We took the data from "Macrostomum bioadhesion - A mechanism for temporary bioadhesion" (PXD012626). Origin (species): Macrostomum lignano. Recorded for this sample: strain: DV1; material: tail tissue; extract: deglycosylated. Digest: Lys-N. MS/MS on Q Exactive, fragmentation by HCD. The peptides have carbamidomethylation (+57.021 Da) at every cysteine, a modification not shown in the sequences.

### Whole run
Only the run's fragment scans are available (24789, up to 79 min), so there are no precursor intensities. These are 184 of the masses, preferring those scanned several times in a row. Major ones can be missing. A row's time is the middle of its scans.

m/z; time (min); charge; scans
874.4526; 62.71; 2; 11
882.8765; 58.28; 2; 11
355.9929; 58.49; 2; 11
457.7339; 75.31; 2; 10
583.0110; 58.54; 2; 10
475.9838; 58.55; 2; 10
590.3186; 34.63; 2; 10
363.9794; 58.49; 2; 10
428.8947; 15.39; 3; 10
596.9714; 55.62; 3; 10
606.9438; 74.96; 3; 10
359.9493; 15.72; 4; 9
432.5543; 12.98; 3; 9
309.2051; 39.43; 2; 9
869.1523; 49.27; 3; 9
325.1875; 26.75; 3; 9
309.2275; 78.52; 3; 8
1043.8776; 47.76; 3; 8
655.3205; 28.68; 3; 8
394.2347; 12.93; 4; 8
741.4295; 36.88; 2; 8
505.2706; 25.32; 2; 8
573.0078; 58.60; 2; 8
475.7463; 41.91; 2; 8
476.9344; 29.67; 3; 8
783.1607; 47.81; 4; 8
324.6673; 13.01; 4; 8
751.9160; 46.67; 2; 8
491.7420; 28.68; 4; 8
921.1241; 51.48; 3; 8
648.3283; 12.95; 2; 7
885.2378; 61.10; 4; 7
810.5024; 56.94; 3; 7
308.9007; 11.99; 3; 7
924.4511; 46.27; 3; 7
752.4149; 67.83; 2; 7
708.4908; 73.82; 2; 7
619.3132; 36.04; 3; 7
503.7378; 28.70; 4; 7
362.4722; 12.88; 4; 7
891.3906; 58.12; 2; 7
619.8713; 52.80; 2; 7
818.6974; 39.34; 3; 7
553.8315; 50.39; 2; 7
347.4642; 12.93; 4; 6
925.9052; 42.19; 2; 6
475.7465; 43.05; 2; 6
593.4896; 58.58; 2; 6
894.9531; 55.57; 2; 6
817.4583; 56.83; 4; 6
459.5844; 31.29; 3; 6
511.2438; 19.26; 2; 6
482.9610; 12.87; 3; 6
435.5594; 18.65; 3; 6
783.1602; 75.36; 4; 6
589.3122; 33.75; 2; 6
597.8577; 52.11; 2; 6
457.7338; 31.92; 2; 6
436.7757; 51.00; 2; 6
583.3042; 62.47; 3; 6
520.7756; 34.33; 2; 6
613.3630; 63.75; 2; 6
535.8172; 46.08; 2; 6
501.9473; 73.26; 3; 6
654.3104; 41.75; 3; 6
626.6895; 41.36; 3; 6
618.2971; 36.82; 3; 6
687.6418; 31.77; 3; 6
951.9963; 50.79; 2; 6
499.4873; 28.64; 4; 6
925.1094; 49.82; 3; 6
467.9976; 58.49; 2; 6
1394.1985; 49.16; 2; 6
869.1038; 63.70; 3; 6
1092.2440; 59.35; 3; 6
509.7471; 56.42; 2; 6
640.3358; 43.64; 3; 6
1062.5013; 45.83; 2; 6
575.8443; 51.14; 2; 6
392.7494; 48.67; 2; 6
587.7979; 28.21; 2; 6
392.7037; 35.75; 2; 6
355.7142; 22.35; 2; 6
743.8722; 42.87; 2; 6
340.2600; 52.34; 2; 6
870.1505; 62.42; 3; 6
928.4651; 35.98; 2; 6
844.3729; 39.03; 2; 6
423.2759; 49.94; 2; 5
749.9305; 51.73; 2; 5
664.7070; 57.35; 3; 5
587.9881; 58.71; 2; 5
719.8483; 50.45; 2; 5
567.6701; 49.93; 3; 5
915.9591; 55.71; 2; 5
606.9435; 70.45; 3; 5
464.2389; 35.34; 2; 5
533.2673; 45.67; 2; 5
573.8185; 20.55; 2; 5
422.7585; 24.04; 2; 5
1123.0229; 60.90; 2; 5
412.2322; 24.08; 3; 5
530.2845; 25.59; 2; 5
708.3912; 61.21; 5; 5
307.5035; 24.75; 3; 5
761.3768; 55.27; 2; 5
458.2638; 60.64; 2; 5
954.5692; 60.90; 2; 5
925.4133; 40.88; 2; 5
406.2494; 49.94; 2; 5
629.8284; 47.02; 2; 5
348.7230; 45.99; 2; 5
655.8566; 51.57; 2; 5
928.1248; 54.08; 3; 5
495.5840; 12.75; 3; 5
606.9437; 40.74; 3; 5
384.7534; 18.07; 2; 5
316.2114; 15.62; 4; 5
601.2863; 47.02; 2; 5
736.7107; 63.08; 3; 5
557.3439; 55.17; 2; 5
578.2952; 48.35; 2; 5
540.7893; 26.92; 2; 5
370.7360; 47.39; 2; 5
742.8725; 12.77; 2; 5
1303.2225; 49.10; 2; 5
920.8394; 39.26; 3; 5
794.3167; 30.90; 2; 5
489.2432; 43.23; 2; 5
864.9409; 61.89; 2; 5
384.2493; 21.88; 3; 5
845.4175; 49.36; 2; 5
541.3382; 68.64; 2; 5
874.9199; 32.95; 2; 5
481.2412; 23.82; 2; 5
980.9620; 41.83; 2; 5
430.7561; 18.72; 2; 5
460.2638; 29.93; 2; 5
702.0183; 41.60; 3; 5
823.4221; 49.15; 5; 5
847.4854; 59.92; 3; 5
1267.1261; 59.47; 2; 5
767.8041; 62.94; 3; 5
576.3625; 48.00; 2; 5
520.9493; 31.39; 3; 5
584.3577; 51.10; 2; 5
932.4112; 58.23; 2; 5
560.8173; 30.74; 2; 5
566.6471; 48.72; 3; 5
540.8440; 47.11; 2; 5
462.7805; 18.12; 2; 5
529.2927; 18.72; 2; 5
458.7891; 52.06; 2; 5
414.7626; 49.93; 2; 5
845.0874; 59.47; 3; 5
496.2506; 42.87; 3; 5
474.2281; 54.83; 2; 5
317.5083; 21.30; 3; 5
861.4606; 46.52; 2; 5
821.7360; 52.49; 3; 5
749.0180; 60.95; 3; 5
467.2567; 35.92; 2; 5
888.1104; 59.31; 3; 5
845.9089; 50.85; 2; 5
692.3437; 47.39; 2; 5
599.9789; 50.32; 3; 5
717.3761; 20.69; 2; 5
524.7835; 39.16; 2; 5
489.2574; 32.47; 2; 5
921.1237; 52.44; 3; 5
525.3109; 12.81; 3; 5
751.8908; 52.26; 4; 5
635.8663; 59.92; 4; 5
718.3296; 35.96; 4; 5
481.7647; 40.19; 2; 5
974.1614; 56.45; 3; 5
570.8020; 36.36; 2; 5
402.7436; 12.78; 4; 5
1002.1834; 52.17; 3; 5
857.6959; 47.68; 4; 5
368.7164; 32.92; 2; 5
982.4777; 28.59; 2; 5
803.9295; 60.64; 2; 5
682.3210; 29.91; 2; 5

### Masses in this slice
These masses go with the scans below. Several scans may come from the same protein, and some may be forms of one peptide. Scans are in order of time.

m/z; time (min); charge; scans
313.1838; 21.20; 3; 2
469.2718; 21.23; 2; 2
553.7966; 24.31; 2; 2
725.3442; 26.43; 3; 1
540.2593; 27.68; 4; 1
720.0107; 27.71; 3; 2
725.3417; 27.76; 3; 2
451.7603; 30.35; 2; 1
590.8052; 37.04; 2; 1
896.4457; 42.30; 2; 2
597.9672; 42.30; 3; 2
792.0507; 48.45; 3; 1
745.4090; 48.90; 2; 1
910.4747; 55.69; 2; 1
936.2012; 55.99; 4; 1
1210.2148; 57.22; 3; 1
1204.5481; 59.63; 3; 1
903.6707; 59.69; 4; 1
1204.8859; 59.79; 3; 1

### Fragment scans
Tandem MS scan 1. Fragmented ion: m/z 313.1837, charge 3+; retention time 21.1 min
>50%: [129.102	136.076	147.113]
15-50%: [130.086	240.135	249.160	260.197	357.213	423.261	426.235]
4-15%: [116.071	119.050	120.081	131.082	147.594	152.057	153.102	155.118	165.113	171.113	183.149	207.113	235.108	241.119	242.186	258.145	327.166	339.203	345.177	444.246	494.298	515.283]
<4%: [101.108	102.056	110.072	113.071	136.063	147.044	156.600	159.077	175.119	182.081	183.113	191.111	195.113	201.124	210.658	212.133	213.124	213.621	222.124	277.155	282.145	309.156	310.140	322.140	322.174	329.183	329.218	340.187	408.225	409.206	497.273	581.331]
Interpreted peaks:
136.076 → Imm-Y
129.102 → y_1-H2O
147.113 → y_1
130.086 → y_1-NH3
260.197 → y_2
249.160 → int(YI-CO)
426.235 → b_4-H2O
240.135 → b_2-H2O
423.261 → y_3
357.213 → b_3
258.145 → b_2
207.113 → int(AY-CO)
339.203 → b_3-H2O
444.246 → b_4
235.108 → int(AY)
494.298 → y_4
241.119 → b_2-NH3
131.082 → int(SA-CO)
515.283 → b_5
242.186 → y_2-H2O
101.108 → a_1
212.133 → y_3++
277.155 → int(YI)
322.140 → int(SAY)
213.621 → b_4-H2O++
497.273 → b_5-H2O
340.187 → b_3-NH3
581.331 → y_5
102.056 → Imm-E
329.218 → a_3
159.077 → int(SA)
Proposed peptide: KEVSAYIK
Confidence in the match: confident, 99%
From: Elongation factor 1-alpha (A0A1I8GGZ6)

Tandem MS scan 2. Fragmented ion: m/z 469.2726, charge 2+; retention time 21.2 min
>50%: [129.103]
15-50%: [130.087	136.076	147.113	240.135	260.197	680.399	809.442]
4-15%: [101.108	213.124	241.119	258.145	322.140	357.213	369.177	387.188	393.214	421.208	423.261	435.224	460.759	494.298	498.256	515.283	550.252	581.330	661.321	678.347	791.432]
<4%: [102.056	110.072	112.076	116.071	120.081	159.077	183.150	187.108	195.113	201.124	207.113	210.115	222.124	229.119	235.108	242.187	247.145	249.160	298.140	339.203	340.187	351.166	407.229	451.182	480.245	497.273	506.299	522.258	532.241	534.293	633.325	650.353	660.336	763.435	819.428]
Same neutral mass as scan 1, at another charge and at about the same time. Shared peaks include that scan's b_2, b_3, b_5, y_1, y_2, y_3, y_4 and y_5.
Interpreted peaks:
129.103 → y_1-H2O
147.113 → y_1
130.087 → y_1-NH3
136.076 → Imm-Y
809.442 → y_7
680.399 → y_6
240.135 → b_2-H2O
260.197 → y_2
581.330 → y_5
322.140 → int(SAY)
678.347 → b_6
258.145 → b_2
241.119 → b_2-NH3
460.759 → prec-NH3++
421.208 → int(VSAY)
423.261 → y_3
515.283 → b_5
791.432 → b_7
387.188 → int(EVSA)
101.108 → a_1
494.298 → y_4
661.321 → b_6-NH3
435.224 → int(SAYI)
498.256 → b_5-NH3
357.213 → b_3
340.187 → b_3-NH3
650.353 → a_6
242.187 → y_2-H2O
660.336 → b_6-H2O
339.203 → b_3-H2O
235.108 → int(AY)
102.056 → Imm-E
207.113 → int(AY-CO)
497.273 → b_5-H2O
201.124 → int(EV-CO)
229.119 → int(EV)
187.108 → int(VS)
159.077 → int(SA)
763.435 → a_7
Proposed peptide: KEVSAYIK
Confidence in the match: confident, 99%
From: Elongation factor 1-alpha (A0A1I8GGZ6)

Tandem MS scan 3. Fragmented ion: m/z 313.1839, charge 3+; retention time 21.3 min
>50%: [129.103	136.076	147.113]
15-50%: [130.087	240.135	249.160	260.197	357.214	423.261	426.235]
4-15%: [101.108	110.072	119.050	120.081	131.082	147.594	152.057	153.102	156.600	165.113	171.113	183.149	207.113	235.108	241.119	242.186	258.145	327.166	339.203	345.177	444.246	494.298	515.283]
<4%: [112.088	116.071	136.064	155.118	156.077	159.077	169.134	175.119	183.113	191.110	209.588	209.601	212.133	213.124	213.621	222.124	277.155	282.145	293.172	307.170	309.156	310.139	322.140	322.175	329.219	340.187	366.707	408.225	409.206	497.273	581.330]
The same precursor as scan 1 and at about the same time. Recurring here: that scan's b_4, b_5, y_1, y_2, y_3, y_3++, y_4 and y_5.
Interpreted peaks:
136.076 → Imm-Y
129.103 → y_1-H2O
147.113 → y_1
130.087 → y_1-NH3
260.197 → y_2
249.160 → int(YI-CO)
426.235 → b_4-H2O
423.261 → y_3
240.135 → b_2-H2O
357.214 → b_3
207.113 → int(AY-CO)
258.145 → b_2
444.246 → b_4
339.203 → b_3-H2O
494.298 → y_4
235.108 → int(AY)
515.283 → b_5
241.119 → b_2-NH3
242.186 → y_2-H2O
131.082 → int(SA-CO)
101.108 → a_1
277.155 → int(YI)
322.140 → int(SAY)
212.133 → y_3++
497.273 → b_5-H2O
340.187 → b_3-NH3
213.621 → b_4-H2O++
581.330 → y_5
159.077 → int(SA)
329.219 → a_3
Proposed peptide: KEVSAYIK
Confidence in the match: confident, 99%
From: Elongation factor 1-alpha (A0A1I8GGZ6)

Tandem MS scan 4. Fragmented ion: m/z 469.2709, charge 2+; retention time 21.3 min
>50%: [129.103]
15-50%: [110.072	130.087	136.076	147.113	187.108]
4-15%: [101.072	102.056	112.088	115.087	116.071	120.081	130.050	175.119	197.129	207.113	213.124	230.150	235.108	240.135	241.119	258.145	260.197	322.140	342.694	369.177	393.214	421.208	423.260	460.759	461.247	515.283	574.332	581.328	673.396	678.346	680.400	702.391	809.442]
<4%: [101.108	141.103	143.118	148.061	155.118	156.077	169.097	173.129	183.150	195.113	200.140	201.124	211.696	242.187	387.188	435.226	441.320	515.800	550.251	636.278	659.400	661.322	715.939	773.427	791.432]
Same neutral mass as scan 1, at another charge and at about the same time. Recurring here: scan 1's b_2, b_5, y_1, y_2, y_3 and y_5.
Interpreted peaks:
129.103 → y_1-H2O
136.076 → Imm-Y
147.113 → y_1
130.087 → y_1-NH3
809.442 → y_7
680.400 → y_6
240.135 → b_2-H2O
260.197 → y_2
678.346 → b_6
581.328 → y_5
322.140 → int(SAY)
102.056 → Imm-E
258.145 → b_2
460.759 → prec-NH3++
241.119 → b_2-NH3
230.150 → a_2
515.283 → b_5
421.208 → int(VSAY)
423.260 → y_3
101.108 → a_1
773.427 → b_7-H2O
387.188 → int(EVSA)
435.226 → int(SAYI)
242.187 → y_2-H2O
791.432 → b_7
661.322 → b_6-NH3
Proposed peptide: KEVSAYIK
Confidence in the match: confident, 99%
From: Elongation factor 1-alpha (A0A1I8GGZ6)

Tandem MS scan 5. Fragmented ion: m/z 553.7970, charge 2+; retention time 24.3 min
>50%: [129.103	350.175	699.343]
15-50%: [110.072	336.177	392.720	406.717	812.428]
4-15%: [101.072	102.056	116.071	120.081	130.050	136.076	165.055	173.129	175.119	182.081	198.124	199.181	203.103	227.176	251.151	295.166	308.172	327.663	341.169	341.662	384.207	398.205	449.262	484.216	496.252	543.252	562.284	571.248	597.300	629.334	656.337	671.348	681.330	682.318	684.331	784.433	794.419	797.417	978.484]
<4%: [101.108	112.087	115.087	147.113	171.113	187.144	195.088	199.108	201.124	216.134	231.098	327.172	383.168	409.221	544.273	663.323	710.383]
Interpreted peaks:
350.175 → b_7++
699.343 → b_7
110.072 → Imm-H
406.717 → b_8++
812.428 → b_8
341.662 → b_7-NH3++
562.284 → b_6
295.166 → y_2
136.076 → Imm-Y
199.181 → int(LI-CO)
182.081 → y_1
681.330 → b_7-H2O
784.433 → a_8
671.348 → a_7
682.318 → b_7-NH3
341.169 → b_7-H2O++
227.176 → int(LI)
398.205 → b_8-NH3++
308.172 → int(GHL)
251.151 → int(HL)
198.124 → b_2-H2O
978.484 → y_9
794.419 → b_8-H2O
101.108 → a_1
544.273 → b_6-H2O
383.168 → int(STGH)
216.134 → b_2
195.088 → int(GH)
409.221 → int(TGHL)
199.108 → b_2-NH3
Proposed peptide: KSTSTGHLIY
Confidence in the match: confident, 99%
From: Elongation factor 1-alpha (A0A1I8GGZ6)

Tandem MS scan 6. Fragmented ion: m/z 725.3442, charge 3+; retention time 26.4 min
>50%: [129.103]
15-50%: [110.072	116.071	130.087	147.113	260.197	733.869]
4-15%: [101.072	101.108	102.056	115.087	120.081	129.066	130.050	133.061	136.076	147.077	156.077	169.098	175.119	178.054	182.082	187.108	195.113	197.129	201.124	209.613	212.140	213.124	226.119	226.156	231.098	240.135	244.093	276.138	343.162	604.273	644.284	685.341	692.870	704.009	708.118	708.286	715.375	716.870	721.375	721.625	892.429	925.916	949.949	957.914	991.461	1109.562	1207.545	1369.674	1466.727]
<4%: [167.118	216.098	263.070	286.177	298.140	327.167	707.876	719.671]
Interpreted peaks:
129.103 → y_1-H2O
733.869 → y_12++
147.113 → y_1
260.197 → y_2
130.087 → y_1-NH3
708.286 → b_6
136.076 → Imm-Y
704.009 → prec-CH4SO+++
102.056 → Imm-E
212.140 → b_2-CH4SO
957.914 → b_16++
1466.727 → y_12
101.108 → a_1
949.949 → y_16++
1369.674 → y_11
685.341 → y_11++
1109.562 → y_9
892.429 → y_15++
276.138 → b_2
719.671 → prec-NH3+++
327.167 → b_3-CH4SO
Proposed peptide: KM(ox)DSTEPPYSEARYNEIK
Confidence in the match: probable, 90%
From: Elongation factor 1-alpha (A0A1I8GGZ6)

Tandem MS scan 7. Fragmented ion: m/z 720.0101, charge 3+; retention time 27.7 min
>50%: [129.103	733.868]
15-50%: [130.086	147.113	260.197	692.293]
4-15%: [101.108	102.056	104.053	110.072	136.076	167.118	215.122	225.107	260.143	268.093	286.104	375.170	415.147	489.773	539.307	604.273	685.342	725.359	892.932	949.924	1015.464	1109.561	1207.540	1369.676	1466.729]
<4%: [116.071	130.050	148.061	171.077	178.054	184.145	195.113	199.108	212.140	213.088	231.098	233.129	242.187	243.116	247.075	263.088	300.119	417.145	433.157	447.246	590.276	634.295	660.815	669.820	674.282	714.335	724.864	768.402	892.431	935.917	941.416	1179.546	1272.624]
Against scan 6, this peptide measures about 16.00 Da lighter. Shared peaks include scan 6's y_1, y_2, y_9, y_11, y_11++, y_12, y_12++ and y_15++. Moved by the same mass, divided by the ion's charge: that scan's b_2 to 260.143, b_6 to 692.293, b_16++ to 949.924.
Interpreted peaks:
129.103 → y_1-H2O
733.868 → y_12++
147.113 → y_1
260.197 → y_2
130.086 → y_1-NH3
692.293 → b_6
949.924 → b_16++
685.342 → y_11++
1466.729 → y_12
375.170 → b_3
167.118 → int(PP-CO)
1369.676 → y_11
102.056 → Imm-E
260.143 → b_2
136.076 → Imm-Y
101.108 → a_1
1109.561 → y_9
725.359 → y_12-NH3++
1015.464 → y_17++
104.053 → Imm-M
892.932 → y_15++ iso1
447.246 → y_7++
892.431 → y_15++
674.282 → b_6-H2O
714.335 → prec-NH3+++
247.075 → int(MD)
195.113 → int(PP)
231.098 → int(TE)
242.187 → y_2-H2O
724.864 → y_12-H2O++
1272.624 → y_10
213.088 → int(TE-H2O)
433.157 → int(DSTE)
243.116 → b_2-NH3
Proposed peptide: KMDSTEPPYSEARYNEIK
Confidence in the match: confident, 99%
From: Elongation factor 1-alpha (A0A1I8GGZ6)

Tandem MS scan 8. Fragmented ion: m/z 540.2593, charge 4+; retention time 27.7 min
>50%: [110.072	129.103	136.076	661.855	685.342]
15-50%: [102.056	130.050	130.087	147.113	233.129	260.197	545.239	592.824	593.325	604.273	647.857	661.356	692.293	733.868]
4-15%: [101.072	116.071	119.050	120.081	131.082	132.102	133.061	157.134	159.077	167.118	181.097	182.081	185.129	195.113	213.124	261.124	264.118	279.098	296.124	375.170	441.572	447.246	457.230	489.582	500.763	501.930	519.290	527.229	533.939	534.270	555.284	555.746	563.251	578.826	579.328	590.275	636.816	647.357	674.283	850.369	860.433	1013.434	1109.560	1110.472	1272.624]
Same neutral mass as scan 7, in a different charge state and at about the same time. Shared peaks include scan 7's b_6, y_1, y_2, y_7++, y_9, y_10, y_11++ and y_12++.
Interpreted peaks:
136.076 → Imm-Y
129.103 → y_1-H2O
685.342 → y_11++
102.056 → Imm-E
147.113 → y_1
733.868 → y_12++
260.197 → y_2
692.293 → b_6
130.087 → y_1-NH3
545.239 → b_5-H2O
636.816 → y_10++
489.582 → y_12+++
1109.560 → y_9
563.251 → b_5
555.284 → y_9++
375.170 → b_3
1272.624 → y_10
674.283 → b_6-H2O
457.230 → y_11+++
447.246 → y_7++
Proposed peptide: KMDSTEPPYSEARYNEIK
Confidence in the match: confident, 99%
From: Elongation factor 1-alpha (A0A1I8GGZ6)

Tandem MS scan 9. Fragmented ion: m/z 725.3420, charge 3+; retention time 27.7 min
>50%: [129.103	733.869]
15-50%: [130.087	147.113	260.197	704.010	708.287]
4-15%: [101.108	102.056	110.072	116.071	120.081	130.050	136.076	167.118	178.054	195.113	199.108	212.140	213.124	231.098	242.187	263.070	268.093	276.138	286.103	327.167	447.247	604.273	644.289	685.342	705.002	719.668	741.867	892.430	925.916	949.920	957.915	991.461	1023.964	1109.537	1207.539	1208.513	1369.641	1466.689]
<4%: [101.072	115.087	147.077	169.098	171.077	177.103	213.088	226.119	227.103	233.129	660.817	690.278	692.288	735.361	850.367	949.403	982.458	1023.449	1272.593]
The same precursor as scan 6. Shared peaks include scan 6's b_2, b_6, b_16++, y_1, y_2, y_11++, y_12++ and y_15++.
Interpreted peaks:
129.103 → y_1-H2O
733.869 → y_12++
147.113 → y_1
260.197 → y_2
130.087 → y_1-NH3
708.287 → b_6
704.010 → prec-CH4SO+++
212.140 → b_2-CH4SO
644.289 → b_6-CH4SO
957.915 → b_16++
102.056 → Imm-E
136.076 → Imm-Y
685.342 → y_11++
101.108 → a_1
719.668 → prec-NH3+++
892.430 → y_15++
327.167 → b_3-CH4SO
447.247 → y_7++
276.138 → b_2
242.187 → y_2-H2O
949.403 → b_16-NH3++
690.278 → b_6-H2O
Proposed peptide: KM(ox)DSTEPPYSEARYNEIK
Confidence in the match: confident, 99%
From: Elongation factor 1-alpha (A0A1I8GGZ6)

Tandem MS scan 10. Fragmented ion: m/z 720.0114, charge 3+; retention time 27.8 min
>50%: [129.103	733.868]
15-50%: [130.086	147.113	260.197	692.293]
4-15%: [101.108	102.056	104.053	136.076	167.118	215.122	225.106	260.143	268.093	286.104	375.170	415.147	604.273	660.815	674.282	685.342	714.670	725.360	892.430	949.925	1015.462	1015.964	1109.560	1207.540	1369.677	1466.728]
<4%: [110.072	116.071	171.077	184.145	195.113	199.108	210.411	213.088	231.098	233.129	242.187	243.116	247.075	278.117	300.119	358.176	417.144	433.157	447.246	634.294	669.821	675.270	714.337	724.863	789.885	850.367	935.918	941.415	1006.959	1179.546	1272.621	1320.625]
The same precursor as scan 7 and at about the same time. Recurring here: scan 7's y_9, y_10, y_11, y_11++, y_12, y_12++, y_15++ and y_17++.
Interpreted peaks:
129.103 → y_1-H2O
733.868 → y_12++
147.113 → y_1
260.197 → y_2
130.086 → y_1-NH3
692.293 → b_6
1466.728 → y_12
685.342 → y_11++
375.170 → b_3
1369.677 → y_11
167.118 → int(PP-CO)
725.360 → y_12-NH3++
102.056 → Imm-E
1015.964 → y_17++ iso1
1109.560 → y_9
101.108 → a_1
260.143 → b_2
714.670 → prec-NH3+++ iso1
136.076 → Imm-Y
674.282 → b_6-H2O
1015.462 → y_17++
104.053 → Imm-M
892.430 → y_15++
447.246 → y_7++
247.075 → int(MD)
231.098 → int(TE)
433.157 → int(DSTE)
724.863 → y_12-H2O++
714.337 → prec-NH3+++
195.113 → int(PP)
1006.959 → y_17-NH3++
1272.621 → y_10
675.270 → b_6-NH3
358.176 → int(PPY)
243.116 → b_2-NH3
213.088 → int(TE-H2O)
242.187 → y_2-H2O
Proposed peptide: KMDSTEPPYSEARYNEIK
Confidence in the match: confident, 99%
From: Elongation factor 1-alpha (A0A1I8GGZ6)

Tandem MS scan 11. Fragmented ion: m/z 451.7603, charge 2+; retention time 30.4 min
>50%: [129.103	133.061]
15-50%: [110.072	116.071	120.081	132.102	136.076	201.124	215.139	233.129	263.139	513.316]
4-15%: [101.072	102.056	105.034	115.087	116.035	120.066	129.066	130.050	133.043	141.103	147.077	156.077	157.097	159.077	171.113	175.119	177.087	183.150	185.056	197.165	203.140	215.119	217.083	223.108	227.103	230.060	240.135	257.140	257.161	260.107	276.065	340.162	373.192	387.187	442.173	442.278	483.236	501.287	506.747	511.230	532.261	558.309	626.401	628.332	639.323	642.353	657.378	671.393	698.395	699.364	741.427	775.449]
Interpreted peaks:
133.061 → y_1
671.393 → b_6
501.287 → b_4
101.072 → Imm-Q
240.135 → b_2-NH3
257.161 → b_2
116.035 → y_1-NH3
Proposed peptide: KQMIIGVN
Confidence in the match: likely, 80%
Other contenders: none of these, unlikely, 20%
From: Elongation factor 1-alpha (A0A1I8GGZ6), if the peptide is right

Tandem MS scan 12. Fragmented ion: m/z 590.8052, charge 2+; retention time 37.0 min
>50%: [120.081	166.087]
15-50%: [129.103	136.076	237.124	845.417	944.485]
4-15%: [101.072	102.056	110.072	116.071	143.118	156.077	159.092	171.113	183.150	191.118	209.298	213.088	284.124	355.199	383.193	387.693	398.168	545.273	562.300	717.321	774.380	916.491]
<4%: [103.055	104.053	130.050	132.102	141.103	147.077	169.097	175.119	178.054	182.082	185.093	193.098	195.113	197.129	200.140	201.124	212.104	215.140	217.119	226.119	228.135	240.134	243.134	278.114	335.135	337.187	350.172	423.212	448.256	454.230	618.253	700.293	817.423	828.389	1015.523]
Interpreted peaks:
166.087 → y_1
120.081 → Imm-F
237.124 → y_2
845.417 → b_8
136.076 → Imm-Y
944.485 → b_9
284.124 → int(PDA)
562.300 → b_5
213.088 → int(PD)
774.380 → b_7
545.273 → b_5-NH3
171.113 → int(AV)
383.193 → int(PDAV)
387.693 → b_7++
143.118 → int(AV-CO)
398.168 → int(NPDA)
916.491 → a_9
1015.523 → b_10
448.256 → b_4
817.423 → a_8
828.389 → b_8-NH3
212.104 → int(NP)
423.212 → b_8++
335.135 → int(GYN)
454.230 → int(PDAVA)
185.093 → int(PD-CO)
278.114 → int(YN)
Proposed peptide: KVGYNPDAVAF
Confidence in the match: confident, 99%
From: Elongation factor 1-alpha (A0A1I8GGZ6)

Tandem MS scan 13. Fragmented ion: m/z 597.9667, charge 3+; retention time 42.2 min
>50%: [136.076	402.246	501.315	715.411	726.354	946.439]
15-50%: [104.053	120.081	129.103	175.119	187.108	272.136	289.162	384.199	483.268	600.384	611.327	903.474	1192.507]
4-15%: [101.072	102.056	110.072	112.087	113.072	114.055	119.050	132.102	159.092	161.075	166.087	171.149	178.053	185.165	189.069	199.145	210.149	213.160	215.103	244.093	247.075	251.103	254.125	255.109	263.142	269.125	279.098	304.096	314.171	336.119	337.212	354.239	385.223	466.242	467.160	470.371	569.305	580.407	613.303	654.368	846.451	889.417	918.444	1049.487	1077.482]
Interpreted peaks:
136.076 → Imm-Y
501.315 → y_4
726.354 → b_6
402.246 → y_3
715.411 → y_6
946.439 → b_8
600.384 → y_5
104.053 → Imm-M
1192.507 → b_10
175.119 → y_1
611.327 → b_5
187.108 → int(DV-CO)
903.474 → y_8
483.268 → b_4
272.136 → y_2-NH3
384.199 → b_3
289.162 → y_2
889.417 → b_7
251.103 → int(DY-CO)
304.096 → int(GMD)
247.075 → int(MD)
114.055 → b_1
846.451 → y_7
161.075 → int(GM-CO)
189.069 → int(GM)
185.165 → int(VI-CO)
215.103 → int(DV)
101.072 → Imm-Q
385.223 → y_3-NH3
244.093 → int(QD)
171.149 → int(VV-CO)
918.444 → a_8
314.171 → int(DVV)
199.145 → int(VV)
466.242 → b_4-NH3
1049.487 → a_9
213.160 → int(VI)
112.087 → Imm-R-NH3
336.119 → int(DYG)
467.160 → int(DYGM)
279.098 → int(DY)
1077.482 → b_9
Proposed peptide: (ac)-ANRVQDYGMDVVINR
Confidence in the match: confident, 99%
From: Calponin (BOX15_Mlig024485g1, A0A267EGI1)

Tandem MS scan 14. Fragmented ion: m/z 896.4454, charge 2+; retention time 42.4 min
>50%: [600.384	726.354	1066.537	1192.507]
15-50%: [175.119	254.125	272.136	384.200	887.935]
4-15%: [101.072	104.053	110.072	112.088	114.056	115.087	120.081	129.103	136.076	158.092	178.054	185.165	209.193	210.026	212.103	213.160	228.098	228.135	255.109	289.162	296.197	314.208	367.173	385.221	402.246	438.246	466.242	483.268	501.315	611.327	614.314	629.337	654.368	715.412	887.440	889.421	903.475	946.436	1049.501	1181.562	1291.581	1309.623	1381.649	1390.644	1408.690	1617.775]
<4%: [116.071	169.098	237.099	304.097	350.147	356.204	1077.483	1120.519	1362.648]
Same neutral mass as scan 13, at another charge and at about the same time. The peaks in common include that scan's b_10, y_1, y_2, y_3, y_4, y_5, y_6 and y_8.
Interpreted peaks:
726.354 → b_6
600.384 → y_5
1066.537 → y_9
1192.507 → b_10
175.119 → y_1
887.935 → prec-NH3++
272.136 → y_2-NH3
384.200 → b_3
367.173 → b_3-NH3
903.475 → y_8
466.242 → b_4-NH3
1291.581 → b_11
1390.644 → b_12
887.440 → prec-H2O++
289.162 → y_2
1309.623 → y_11
402.246 → y_3
1181.562 → y_10
136.076 → Imm-Y
1408.690 → y_12
611.327 → b_5
114.056 → b_1
112.088 → Imm-R-NH3
385.221 → y_3-NH3
889.421 → b_7
501.315 → y_4
1617.775 → b_14
483.268 → b_4
715.412 → y_6
228.098 → b_2
213.160 → int(VI)
158.092 → y_1-NH3
946.436 → b_8
185.165 → int(VI-CO)
101.072 → Imm-Q
104.053 → Imm-M
228.135 → int(VQ)
1049.501 → y_9-NH3
304.097 → int(GMD)
1362.648 → a_12
1077.483 → b_9
356.204 → a_3
Proposed peptide: (ac)-ANRVQDYGMDVVINR
Confidence in the match: confident, 99%
From: Calponin (BOX15_Mlig024485g1, A0A267EGI1)

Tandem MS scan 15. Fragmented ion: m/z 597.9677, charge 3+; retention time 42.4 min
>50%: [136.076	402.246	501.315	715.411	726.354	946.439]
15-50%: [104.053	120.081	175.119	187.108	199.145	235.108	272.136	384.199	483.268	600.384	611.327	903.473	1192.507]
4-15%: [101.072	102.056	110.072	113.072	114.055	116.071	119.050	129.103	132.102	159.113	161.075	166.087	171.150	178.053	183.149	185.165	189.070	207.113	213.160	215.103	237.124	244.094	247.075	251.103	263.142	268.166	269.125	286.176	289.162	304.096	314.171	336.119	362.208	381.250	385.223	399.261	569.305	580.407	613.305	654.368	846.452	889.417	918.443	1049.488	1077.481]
Same precursor as scan 13 and at about the same time. Shared peaks include that scan's y_1, y_2, y_3, y_4, y_5, y_6, y_7 and y_8.
Interpreted peaks:
136.076 → Imm-Y
726.354 → b_6
501.315 → y_4
402.246 → y_3
715.411 → y_6
946.439 → b_8
600.384 → y_5
104.053 → Imm-M
1192.507 → b_10
175.119 → y_1
187.108 → int(DV-CO)
903.473 → y_8
199.145 → int(VV)
611.327 → b_5
384.199 → b_3
483.268 → b_4
272.136 → y_2-NH3
889.417 → b_7
289.162 → y_2
171.150 → int(VV-CO)
304.096 → int(GMD)
213.160 → int(VI)
247.075 → int(MD)
189.070 → int(GM)
846.452 → y_7
185.165 → int(VI-CO)
114.055 → b_1
161.075 → int(GM-CO)
215.103 → int(DV)
314.171 → int(DVV)
101.072 → Imm-Q
918.443 → a_8
244.094 → int(QD)
385.223 → y_3-NH3
1049.488 → a_9
1077.481 → b_9
336.119 → int(DYG)
Proposed peptide: (ac)-ANRVQDYGMDVVINR
Confidence in the match: confident, 99%
From: Calponin (BOX15_Mlig024485g1, A0A267EGI1)

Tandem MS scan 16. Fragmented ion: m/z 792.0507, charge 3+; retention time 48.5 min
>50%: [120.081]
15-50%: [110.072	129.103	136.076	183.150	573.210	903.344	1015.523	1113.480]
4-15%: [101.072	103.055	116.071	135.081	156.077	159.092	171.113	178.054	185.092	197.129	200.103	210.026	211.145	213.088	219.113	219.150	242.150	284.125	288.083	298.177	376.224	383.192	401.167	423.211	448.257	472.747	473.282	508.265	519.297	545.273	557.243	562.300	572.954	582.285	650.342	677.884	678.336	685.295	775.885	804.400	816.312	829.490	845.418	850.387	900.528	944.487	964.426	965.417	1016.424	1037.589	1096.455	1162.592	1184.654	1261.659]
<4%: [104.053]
Against scan 12, this peptide measures about 1193.53 Da heavier. Recurring here: scan 12's b_4, b_5, b_8, b_8++, b_9 and b_10.
Interpreted peaks:
120.081 → Imm-F
1113.480 → y_10
110.072 → Imm-H
1015.523 → b_10
573.210 → y_5
136.076 → Imm-Y
903.344 → y_8
1162.592 → b_11
845.418 → b_8
211.145 → b_2-NH3
678.336 → int(PISGWH)
944.487 → b_9
557.243 → y_10++
298.177 → int(PIS)
284.125 → int(PDA)
213.088 → int(PD)
508.265 → b_10++
816.312 → y_7
562.300 → b_5
1096.455 → y_10-NH3
1261.659 → b_12
197.129 → int(VP)
159.092 → Imm-W
448.257 → b_4
171.113 → int(AV)
242.150 → int(AVA)
185.092 → int(PD-CO)
472.747 → b_9++
423.211 → b_8++
219.113 → int(AF)
1016.424 → y_9
383.192 → int(PDAV)
545.273 → b_5-NH3
104.053 → Imm-M
Proposed peptide: KVGYNPDAVAFVPISGWHGDNM
Confidence in the match: confident, 99%
From: Elongation factor 1-alpha (A0A1I8GGZ6)

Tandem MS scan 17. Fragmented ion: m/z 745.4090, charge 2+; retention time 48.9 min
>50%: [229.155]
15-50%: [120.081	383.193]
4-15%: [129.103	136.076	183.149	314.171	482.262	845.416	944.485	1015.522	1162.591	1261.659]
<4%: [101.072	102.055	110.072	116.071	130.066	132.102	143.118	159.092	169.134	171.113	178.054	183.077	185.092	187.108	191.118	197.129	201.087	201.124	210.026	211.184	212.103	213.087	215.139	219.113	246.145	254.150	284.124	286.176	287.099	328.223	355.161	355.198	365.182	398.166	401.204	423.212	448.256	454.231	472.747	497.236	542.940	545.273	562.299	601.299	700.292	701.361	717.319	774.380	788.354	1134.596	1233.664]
Compared with scan 12, the neutral mass is about 309.21 Da heavier. Recurring here: scan 12's b_4, b_5, b_7, b_8, b_8++, b_9 and b_10.
Interpreted peaks:
229.155 → y_2
120.081 → Imm-F
383.193 → int(PDAV)
1015.522 → b_10
1162.591 → b_11
1261.659 → b_12
136.076 → Imm-Y
944.485 → b_9
845.416 → b_8
284.124 → int(PDA)
562.299 → b_5
328.223 → y_3
545.273 → b_5-NH3
213.087 → int(PD)
454.231 → int(PDAVA)
601.299 → int(PDAVAF)
197.129 → int(VP)
448.256 → b_4
774.380 → b_7
1134.596 → a_11
472.747 → b_9++
423.212 → b_8++
132.102 → y_1
212.103 → int(NP)
219.113 → int(AF)
171.113 → int(AV)
185.092 → int(PD-CO)
169.134 → int(VP-CO)
398.166 → int(NPDA)
191.118 → int(AF-CO)
1233.664 → a_12
143.118 → int(AV-CO)
Proposed peptide: KVGYNPDAVAFVPI
Confidence in the match: confident, 99%
From: Elongation factor 1-alpha (A0A1I8GGZ6)

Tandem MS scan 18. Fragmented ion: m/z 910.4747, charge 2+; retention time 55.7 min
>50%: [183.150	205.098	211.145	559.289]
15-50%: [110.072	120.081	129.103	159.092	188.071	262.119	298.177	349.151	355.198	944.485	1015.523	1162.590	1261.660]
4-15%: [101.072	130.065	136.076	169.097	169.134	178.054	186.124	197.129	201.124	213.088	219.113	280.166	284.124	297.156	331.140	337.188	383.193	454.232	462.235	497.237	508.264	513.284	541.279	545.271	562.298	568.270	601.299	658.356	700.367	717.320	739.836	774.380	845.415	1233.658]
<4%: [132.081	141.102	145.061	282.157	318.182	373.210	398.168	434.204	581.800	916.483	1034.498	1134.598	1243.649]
Against scan 17, the neutral mass is about 330.13 Da heavier. Recurring here: scan 17's b_5, b_7, b_8, b_9, b_10, b_11 and b_12. Moved by the same mass: scan 17's y_1 to 462.235 (y_4 here), y_2 to 559.289 (y_5 here), y_3 to 658.356 (y_6 here).
Interpreted peaks:
559.289 → y_5
205.098 → y_1
211.145 → b_2-NH3
298.177 → int(PIS)
120.081 → Imm-F
349.151 → y_3
1261.660 → b_12
159.092 → Imm-W
262.119 → y_2
1162.590 → b_11
355.198 → int(PISG)
1015.523 → b_10
944.485 → b_9
136.076 → Imm-Y
201.124 → int(IS)
280.166 → int(PIS-H2O)
284.124 → int(PDA)
562.298 → b_5
383.193 → int(PDAV)
545.271 → b_5-NH3
541.279 → y_5-H2O
845.415 → b_8
601.299 → int(PDAVAF)
197.129 → int(VP)
1233.658 → a_12
658.356 → y_6
508.264 → b_10++
454.232 → int(PDAVA)
774.380 → b_7
462.235 → y_4
213.088 → int(PD)
219.113 → int(AF)
331.140 → y_3-H2O
169.134 → int(VP-CO)
434.204 → int(VGYN)
145.061 → int(SG)
1134.598 → a_11
318.182 → int(VAF)
581.800 → b_11++
1243.649 → b_12-H2O
398.168 → int(NPDA)
Proposed peptide: KVGYNPDAVAFVPISGW
Confidence in the match: confident, 99%
From: Elongation factor 1-alpha (A0A1I8GGZ6)

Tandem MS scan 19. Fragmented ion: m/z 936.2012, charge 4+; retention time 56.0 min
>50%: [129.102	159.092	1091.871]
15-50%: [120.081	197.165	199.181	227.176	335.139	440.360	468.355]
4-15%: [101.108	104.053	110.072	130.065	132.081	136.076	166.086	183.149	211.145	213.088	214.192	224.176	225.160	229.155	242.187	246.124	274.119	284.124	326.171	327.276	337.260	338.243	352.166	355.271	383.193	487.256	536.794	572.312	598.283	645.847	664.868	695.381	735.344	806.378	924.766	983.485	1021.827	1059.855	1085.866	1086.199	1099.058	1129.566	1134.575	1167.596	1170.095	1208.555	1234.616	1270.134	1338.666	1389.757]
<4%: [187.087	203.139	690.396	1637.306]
Interpreted peaks:
129.102 → b_2++
159.092 → Imm-W
120.081 → Imm-F
110.072 → Imm-H
695.381 → b_13++
645.847 → b_12++
352.166 → y_2
572.312 → b_11++
101.108 → a_1
136.076 → Imm-Y
104.053 → Imm-M
1389.757 → b_13
383.193 → int(PDAV)
284.124 → int(PDA)
536.794 → b_10++
487.256 → b_9++
166.086 → y_1
690.396 → b_6
Proposed peptide: KKVGYNPDAVAFVPISGWHGDNMIEESNNMSWF with an M+2 precursor
Confidence in the match: likely, 70%
Other contenders: KKVGYNPDAVAFVPISGWHGDN(deam)MIEESNNMSWF with an M+1 precursor, unlikely, 5%; KKVGYNPDAVAFVPISGWHGDNMIEESNN(deam)MSWF with an M+1 precursor, unlikely, 5%; KKVGYNPDAVAFVPISGWHGDNMIEESN(deam)NMSWF with an M+1 precursor, unlikely, 5%
From: Elongation factor 1-alpha (A0A1I8GGZ6)

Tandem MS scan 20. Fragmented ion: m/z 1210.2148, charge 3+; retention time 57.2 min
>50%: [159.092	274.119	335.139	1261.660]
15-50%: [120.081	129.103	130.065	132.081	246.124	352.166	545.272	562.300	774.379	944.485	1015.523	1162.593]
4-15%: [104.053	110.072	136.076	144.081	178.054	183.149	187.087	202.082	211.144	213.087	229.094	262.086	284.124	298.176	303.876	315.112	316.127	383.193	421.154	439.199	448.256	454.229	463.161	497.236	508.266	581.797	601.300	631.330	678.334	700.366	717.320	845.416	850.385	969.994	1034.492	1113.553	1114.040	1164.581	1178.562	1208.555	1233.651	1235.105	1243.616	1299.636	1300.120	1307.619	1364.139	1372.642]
Interpreted peaks:
159.092 → Imm-W
1261.660 → b_12
274.119 → int(SW)
120.081 → Imm-F
352.166 → y_2
1162.593 → b_11
1015.523 → b_10
246.124 → int(SW-CO)
944.485 → b_9
545.272 → b_5-NH3
562.300 → b_5
774.379 → b_7
845.416 → b_8
508.266 → b_10++
136.076 → Imm-Y
448.256 → b_4
581.797 → b_11++
1235.105 → b_23++
601.300 → int(PDAVAF)
439.199 → y_3
284.124 → int(PDA)
298.176 → int(PIS)
110.072 → Imm-H
211.144 → b_2-NH3
1178.562 → b_22++
454.229 → int(PDAVA)
678.334 → int(PISGWH)
383.193 → int(PDAV)
213.087 → int(PD)
631.330 → b_12++
1364.139 → b_25++
1299.636 → b_24++
969.994 → b_18++
104.053 → Imm-M
202.082 → int(SN)
421.154 → int(M(ox)SW)
Proposed peptide: KVGYNPDAVAFVPISGWHGDNMIEESNN(deam)M(ox)SWF
Confidence in the match: possible, 40%
Other contenders: KVGYNPDAVAFVPISGWHGDNMIEESN(deam)NM(ox)SWF, unlikely, 35%; KVGYNPDAVAFVPISGWHGDNMIEESNNM(ox)SWF with an M+1 precursor, unlikely, 10%
From: Elongation factor 1-alpha (A0A1I8GGZ6)

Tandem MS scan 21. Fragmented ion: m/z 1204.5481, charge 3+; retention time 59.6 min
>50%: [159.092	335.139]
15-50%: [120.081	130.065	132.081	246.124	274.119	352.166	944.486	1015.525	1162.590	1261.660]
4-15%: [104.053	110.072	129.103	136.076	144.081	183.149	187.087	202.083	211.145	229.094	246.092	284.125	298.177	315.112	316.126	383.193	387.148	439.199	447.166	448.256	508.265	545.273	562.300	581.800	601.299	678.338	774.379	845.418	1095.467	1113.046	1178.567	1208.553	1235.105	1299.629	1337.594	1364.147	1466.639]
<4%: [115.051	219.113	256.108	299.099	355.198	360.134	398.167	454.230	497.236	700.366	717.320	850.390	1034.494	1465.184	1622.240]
Relative to scan 16, the neutral mass is about 1237.49 Da heavier. Shared peaks include that scan's b_4, b_5, b_8, b_9, b_10, b_10++, b_11 and b_12.
Interpreted peaks:
159.092 → Imm-W
274.119 → int(SW)
120.081 → Imm-F
1261.660 → b_12
246.124 → int(SW-CO)
352.166 → y_2
1162.590 → b_11
1015.525 → b_10
944.486 → b_9
545.273 → b_5-NH3
562.300 → b_5
774.379 → b_7
1235.105 → b_23++
845.418 → b_8
1178.567 → b_22++
508.265 → b_10++
316.126 → int(SNN)
229.094 → int(NN)
284.125 → int(PDA)
448.256 → b_4
1299.629 → b_24++
383.193 → int(PDAV)
246.092 → int(NM)
581.800 → b_11++
601.299 → int(PDAVAF)
447.166 → int(SNNM)
439.199 → y_3
136.076 → Imm-Y
202.083 → int(SN)
110.072 → Imm-H
298.177 → int(PIS)
1113.046 → b_21++
211.145 → b_2-NH3
104.053 → Imm-M
1364.147 → b_25++
678.338 → int(PISGWH)
454.230 → int(PDAVA)
256.108 → int(SW-H2O)
219.113 → int(AF)
1622.240 → b_30-NH3++
355.198 → int(PISG)
360.134 → int(NNM)
398.167 → int(NPDA)
Proposed peptide: KVGYNPDAVAFVPISGWHGDNMIEESNNMSWF
Confidence in the match: probable, 90%
From: Elongation factor 1-alpha (A0A1I8GGZ6)

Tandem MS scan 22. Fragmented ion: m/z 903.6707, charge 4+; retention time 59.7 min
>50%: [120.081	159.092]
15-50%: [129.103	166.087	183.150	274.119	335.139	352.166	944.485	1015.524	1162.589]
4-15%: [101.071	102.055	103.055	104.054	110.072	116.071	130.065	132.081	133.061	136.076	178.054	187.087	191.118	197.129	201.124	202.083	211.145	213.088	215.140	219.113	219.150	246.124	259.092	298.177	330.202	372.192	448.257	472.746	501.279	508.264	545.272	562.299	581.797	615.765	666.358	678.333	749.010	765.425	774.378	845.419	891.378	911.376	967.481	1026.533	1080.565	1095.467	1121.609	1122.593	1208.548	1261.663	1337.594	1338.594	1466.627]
Same neutral mass as scan 21, in a different charge state and at about the same time. The peaks in common include that scan's b_8, b_9, b_10, b_10++, b_11, b_11++, b_12 and y_2.
Interpreted peaks:
120.081 → Imm-F
159.092 → Imm-W
1015.524 → b_10
274.119 → int(SW)
1162.589 → b_11
166.087 → y_1
352.166 → y_2
944.485 → b_9
1261.663 → b_12
246.124 → int(SW-CO)
136.076 → Imm-Y
845.419 → b_8
508.264 → b_10++
211.145 → b_2-NH3
104.054 → Imm-M
213.088 → int(PD)
110.072 → Imm-H
448.257 → b_4
102.055 → Imm-E
197.129 → int(VP)
562.299 → b_5
472.746 → b_9++
581.797 → b_11++
202.083 → int(SN)
298.177 → int(PIS)
545.272 → b_5-NH3
191.118 → int(AF-CO)
678.333 → int(PISGWH)
201.124 → int(IS)
774.378 → b_7
259.092 → int(EE)
219.113 → int(AF)
Proposed peptide: KVGYNPDAVAFVPISGWHGDNMIEESNNMSWF
Confidence in the match: probable, 90%
From: Elongation factor 1-alpha (A0A1I8GGZ6)

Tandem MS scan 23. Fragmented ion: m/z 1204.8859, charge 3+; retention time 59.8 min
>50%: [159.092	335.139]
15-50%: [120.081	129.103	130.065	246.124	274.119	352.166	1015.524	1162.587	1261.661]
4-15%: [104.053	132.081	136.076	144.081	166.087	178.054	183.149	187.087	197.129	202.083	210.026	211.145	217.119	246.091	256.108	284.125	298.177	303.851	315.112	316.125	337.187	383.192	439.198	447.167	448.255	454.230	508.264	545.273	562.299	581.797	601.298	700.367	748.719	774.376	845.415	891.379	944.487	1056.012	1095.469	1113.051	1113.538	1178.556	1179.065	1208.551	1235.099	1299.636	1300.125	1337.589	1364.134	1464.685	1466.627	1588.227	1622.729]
Interpreted peaks:
159.092 → Imm-W
120.081 → Imm-F
274.119 → int(SW)
1261.661 → b_12
352.166 → y_2
246.124 → int(SW-CO)
1015.524 → b_10
1162.587 → b_11
545.273 → b_5-NH3
944.487 → b_9
1179.065 → b_22++ iso1
562.299 → b_5
448.255 → b_4
845.415 → b_8
1235.099 → b_23++
136.076 → Imm-Y
508.264 → b_10++
774.376 → b_7
1364.134 → b_25++
1178.556 → b_22++
202.083 → int(SN)
383.192 → int(PDAV)
256.108 → int(SW-H2O)
284.125 → int(PDA)
447.167 → int(SNNM)
104.053 → Imm-M
1299.636 → b_24++
246.091 → int(NM)
454.230 → int(PDAVA)
197.129 → int(VP)
1113.051 → b_21++
1056.012 → b_20++
601.298 → int(PDAVAF)
1464.685 → b_27++
581.797 → b_11++
166.087 → y_1
298.177 → int(PIS)
316.125 → int(SNN)
439.198 → y_3
211.145 → b_2-NH3
Proposed peptide: KVGYNPDAVAFVPISGWHGDNMIEESNNMSWF with an M+1 precursor
Confidence in the match: probable, 90%
Other contenders: KVGYNPDAVAFVPISGWHGDNMIEESNN(deam)MSWF, unlikely, 5%
From: Elongation factor 1-alpha (A0A1I8GGZ6)

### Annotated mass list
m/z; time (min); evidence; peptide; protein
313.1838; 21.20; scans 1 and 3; KEVSAYIK; Elongation factor 1-alpha (A0A1I8GGZ6)
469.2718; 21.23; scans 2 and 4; KEVSAYIK; Elongation factor 1-alpha (A0A1I8GGZ6)
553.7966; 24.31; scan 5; KSTSTGHLIY; Elongation factor 1-alpha (A0A1I8GGZ6)
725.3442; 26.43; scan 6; KM(ox)DSTEPPYSEARYNEIK; Elongation factor 1-alpha (A0A1I8GGZ6)
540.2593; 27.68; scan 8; KMDSTEPPYSEARYNEIK; Elongation factor 1-alpha (A0A1I8GGZ6)
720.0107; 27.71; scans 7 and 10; KMDSTEPPYSEARYNEIK; Elongation factor 1-alpha (A0A1I8GGZ6)
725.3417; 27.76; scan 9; KM(ox)DSTEPPYSEARYNEIK; Elongation factor 1-alpha (A0A1I8GGZ6)
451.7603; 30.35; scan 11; KQMIIGVN (uncertain); Elongation factor 1-alpha (A0A1I8GGZ6), if the peptide is right
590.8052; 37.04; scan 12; KVGYNPDAVAF; Elongation factor 1-alpha (A0A1I8GGZ6)
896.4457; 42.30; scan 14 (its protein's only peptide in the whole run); (ac)-ANRVQDYGMDVVINR; Calponin (A0A267EGI1) (rests on one peptide)
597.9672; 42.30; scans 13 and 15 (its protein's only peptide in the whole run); (ac)-ANRVQDYGMDVVINR; Calponin (A0A267EGI1) (rests on one peptide)
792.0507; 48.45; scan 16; KVGYNPDAVAFVPISGWHGDNM; Elongation factor 1-alpha (A0A1I8GGZ6)
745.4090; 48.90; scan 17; KVGYNPDAVAFVPI; Elongation factor 1-alpha (A0A1I8GGZ6)
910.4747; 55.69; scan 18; KVGYNPDAVAFVPISGW; Elongation factor 1-alpha (A0A1I8GGZ6)
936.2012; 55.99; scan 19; KKVGYNPDAVAFVPISGWHGDNMIEESNNMSWF with an M+2 precursor (uncertain); Elongation factor 1-alpha (A0A1I8GGZ6)
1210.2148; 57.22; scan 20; KVGYNPDAVAFVPISGWHGDNMIEESNN(deam)M(ox)SWF (uncertain); Elongation factor 1-alpha (A0A1I8GGZ6)
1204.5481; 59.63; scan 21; KVGYNPDAVAFVPISGWHGDNMIEESNNMSWF; Elongation factor 1-alpha (A0A1I8GGZ6)
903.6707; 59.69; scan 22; KVGYNPDAVAFVPISGWHGDNMIEESNNMSWF; Elongation factor 1-alpha (A0A1I8GGZ6)
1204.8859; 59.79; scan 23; KVGYNPDAVAFVPISGWHGDNMIEESNNMSWF with an M+1 precursor; Elongation factor 1-alpha (A0A1I8GGZ6)

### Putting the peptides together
- Scans 1, 2, 3, 4, 5, 6, 7, 8, 9, 10, 12, 16, 17, 18, 19, 20, 21, 22 and 23: 9 peptides of Elongation factor 1-alpha (A0A1I8GGZ6). These scans cover residues 21-30 and 155-212 of its 961 residues. Scan 11 may belong here too.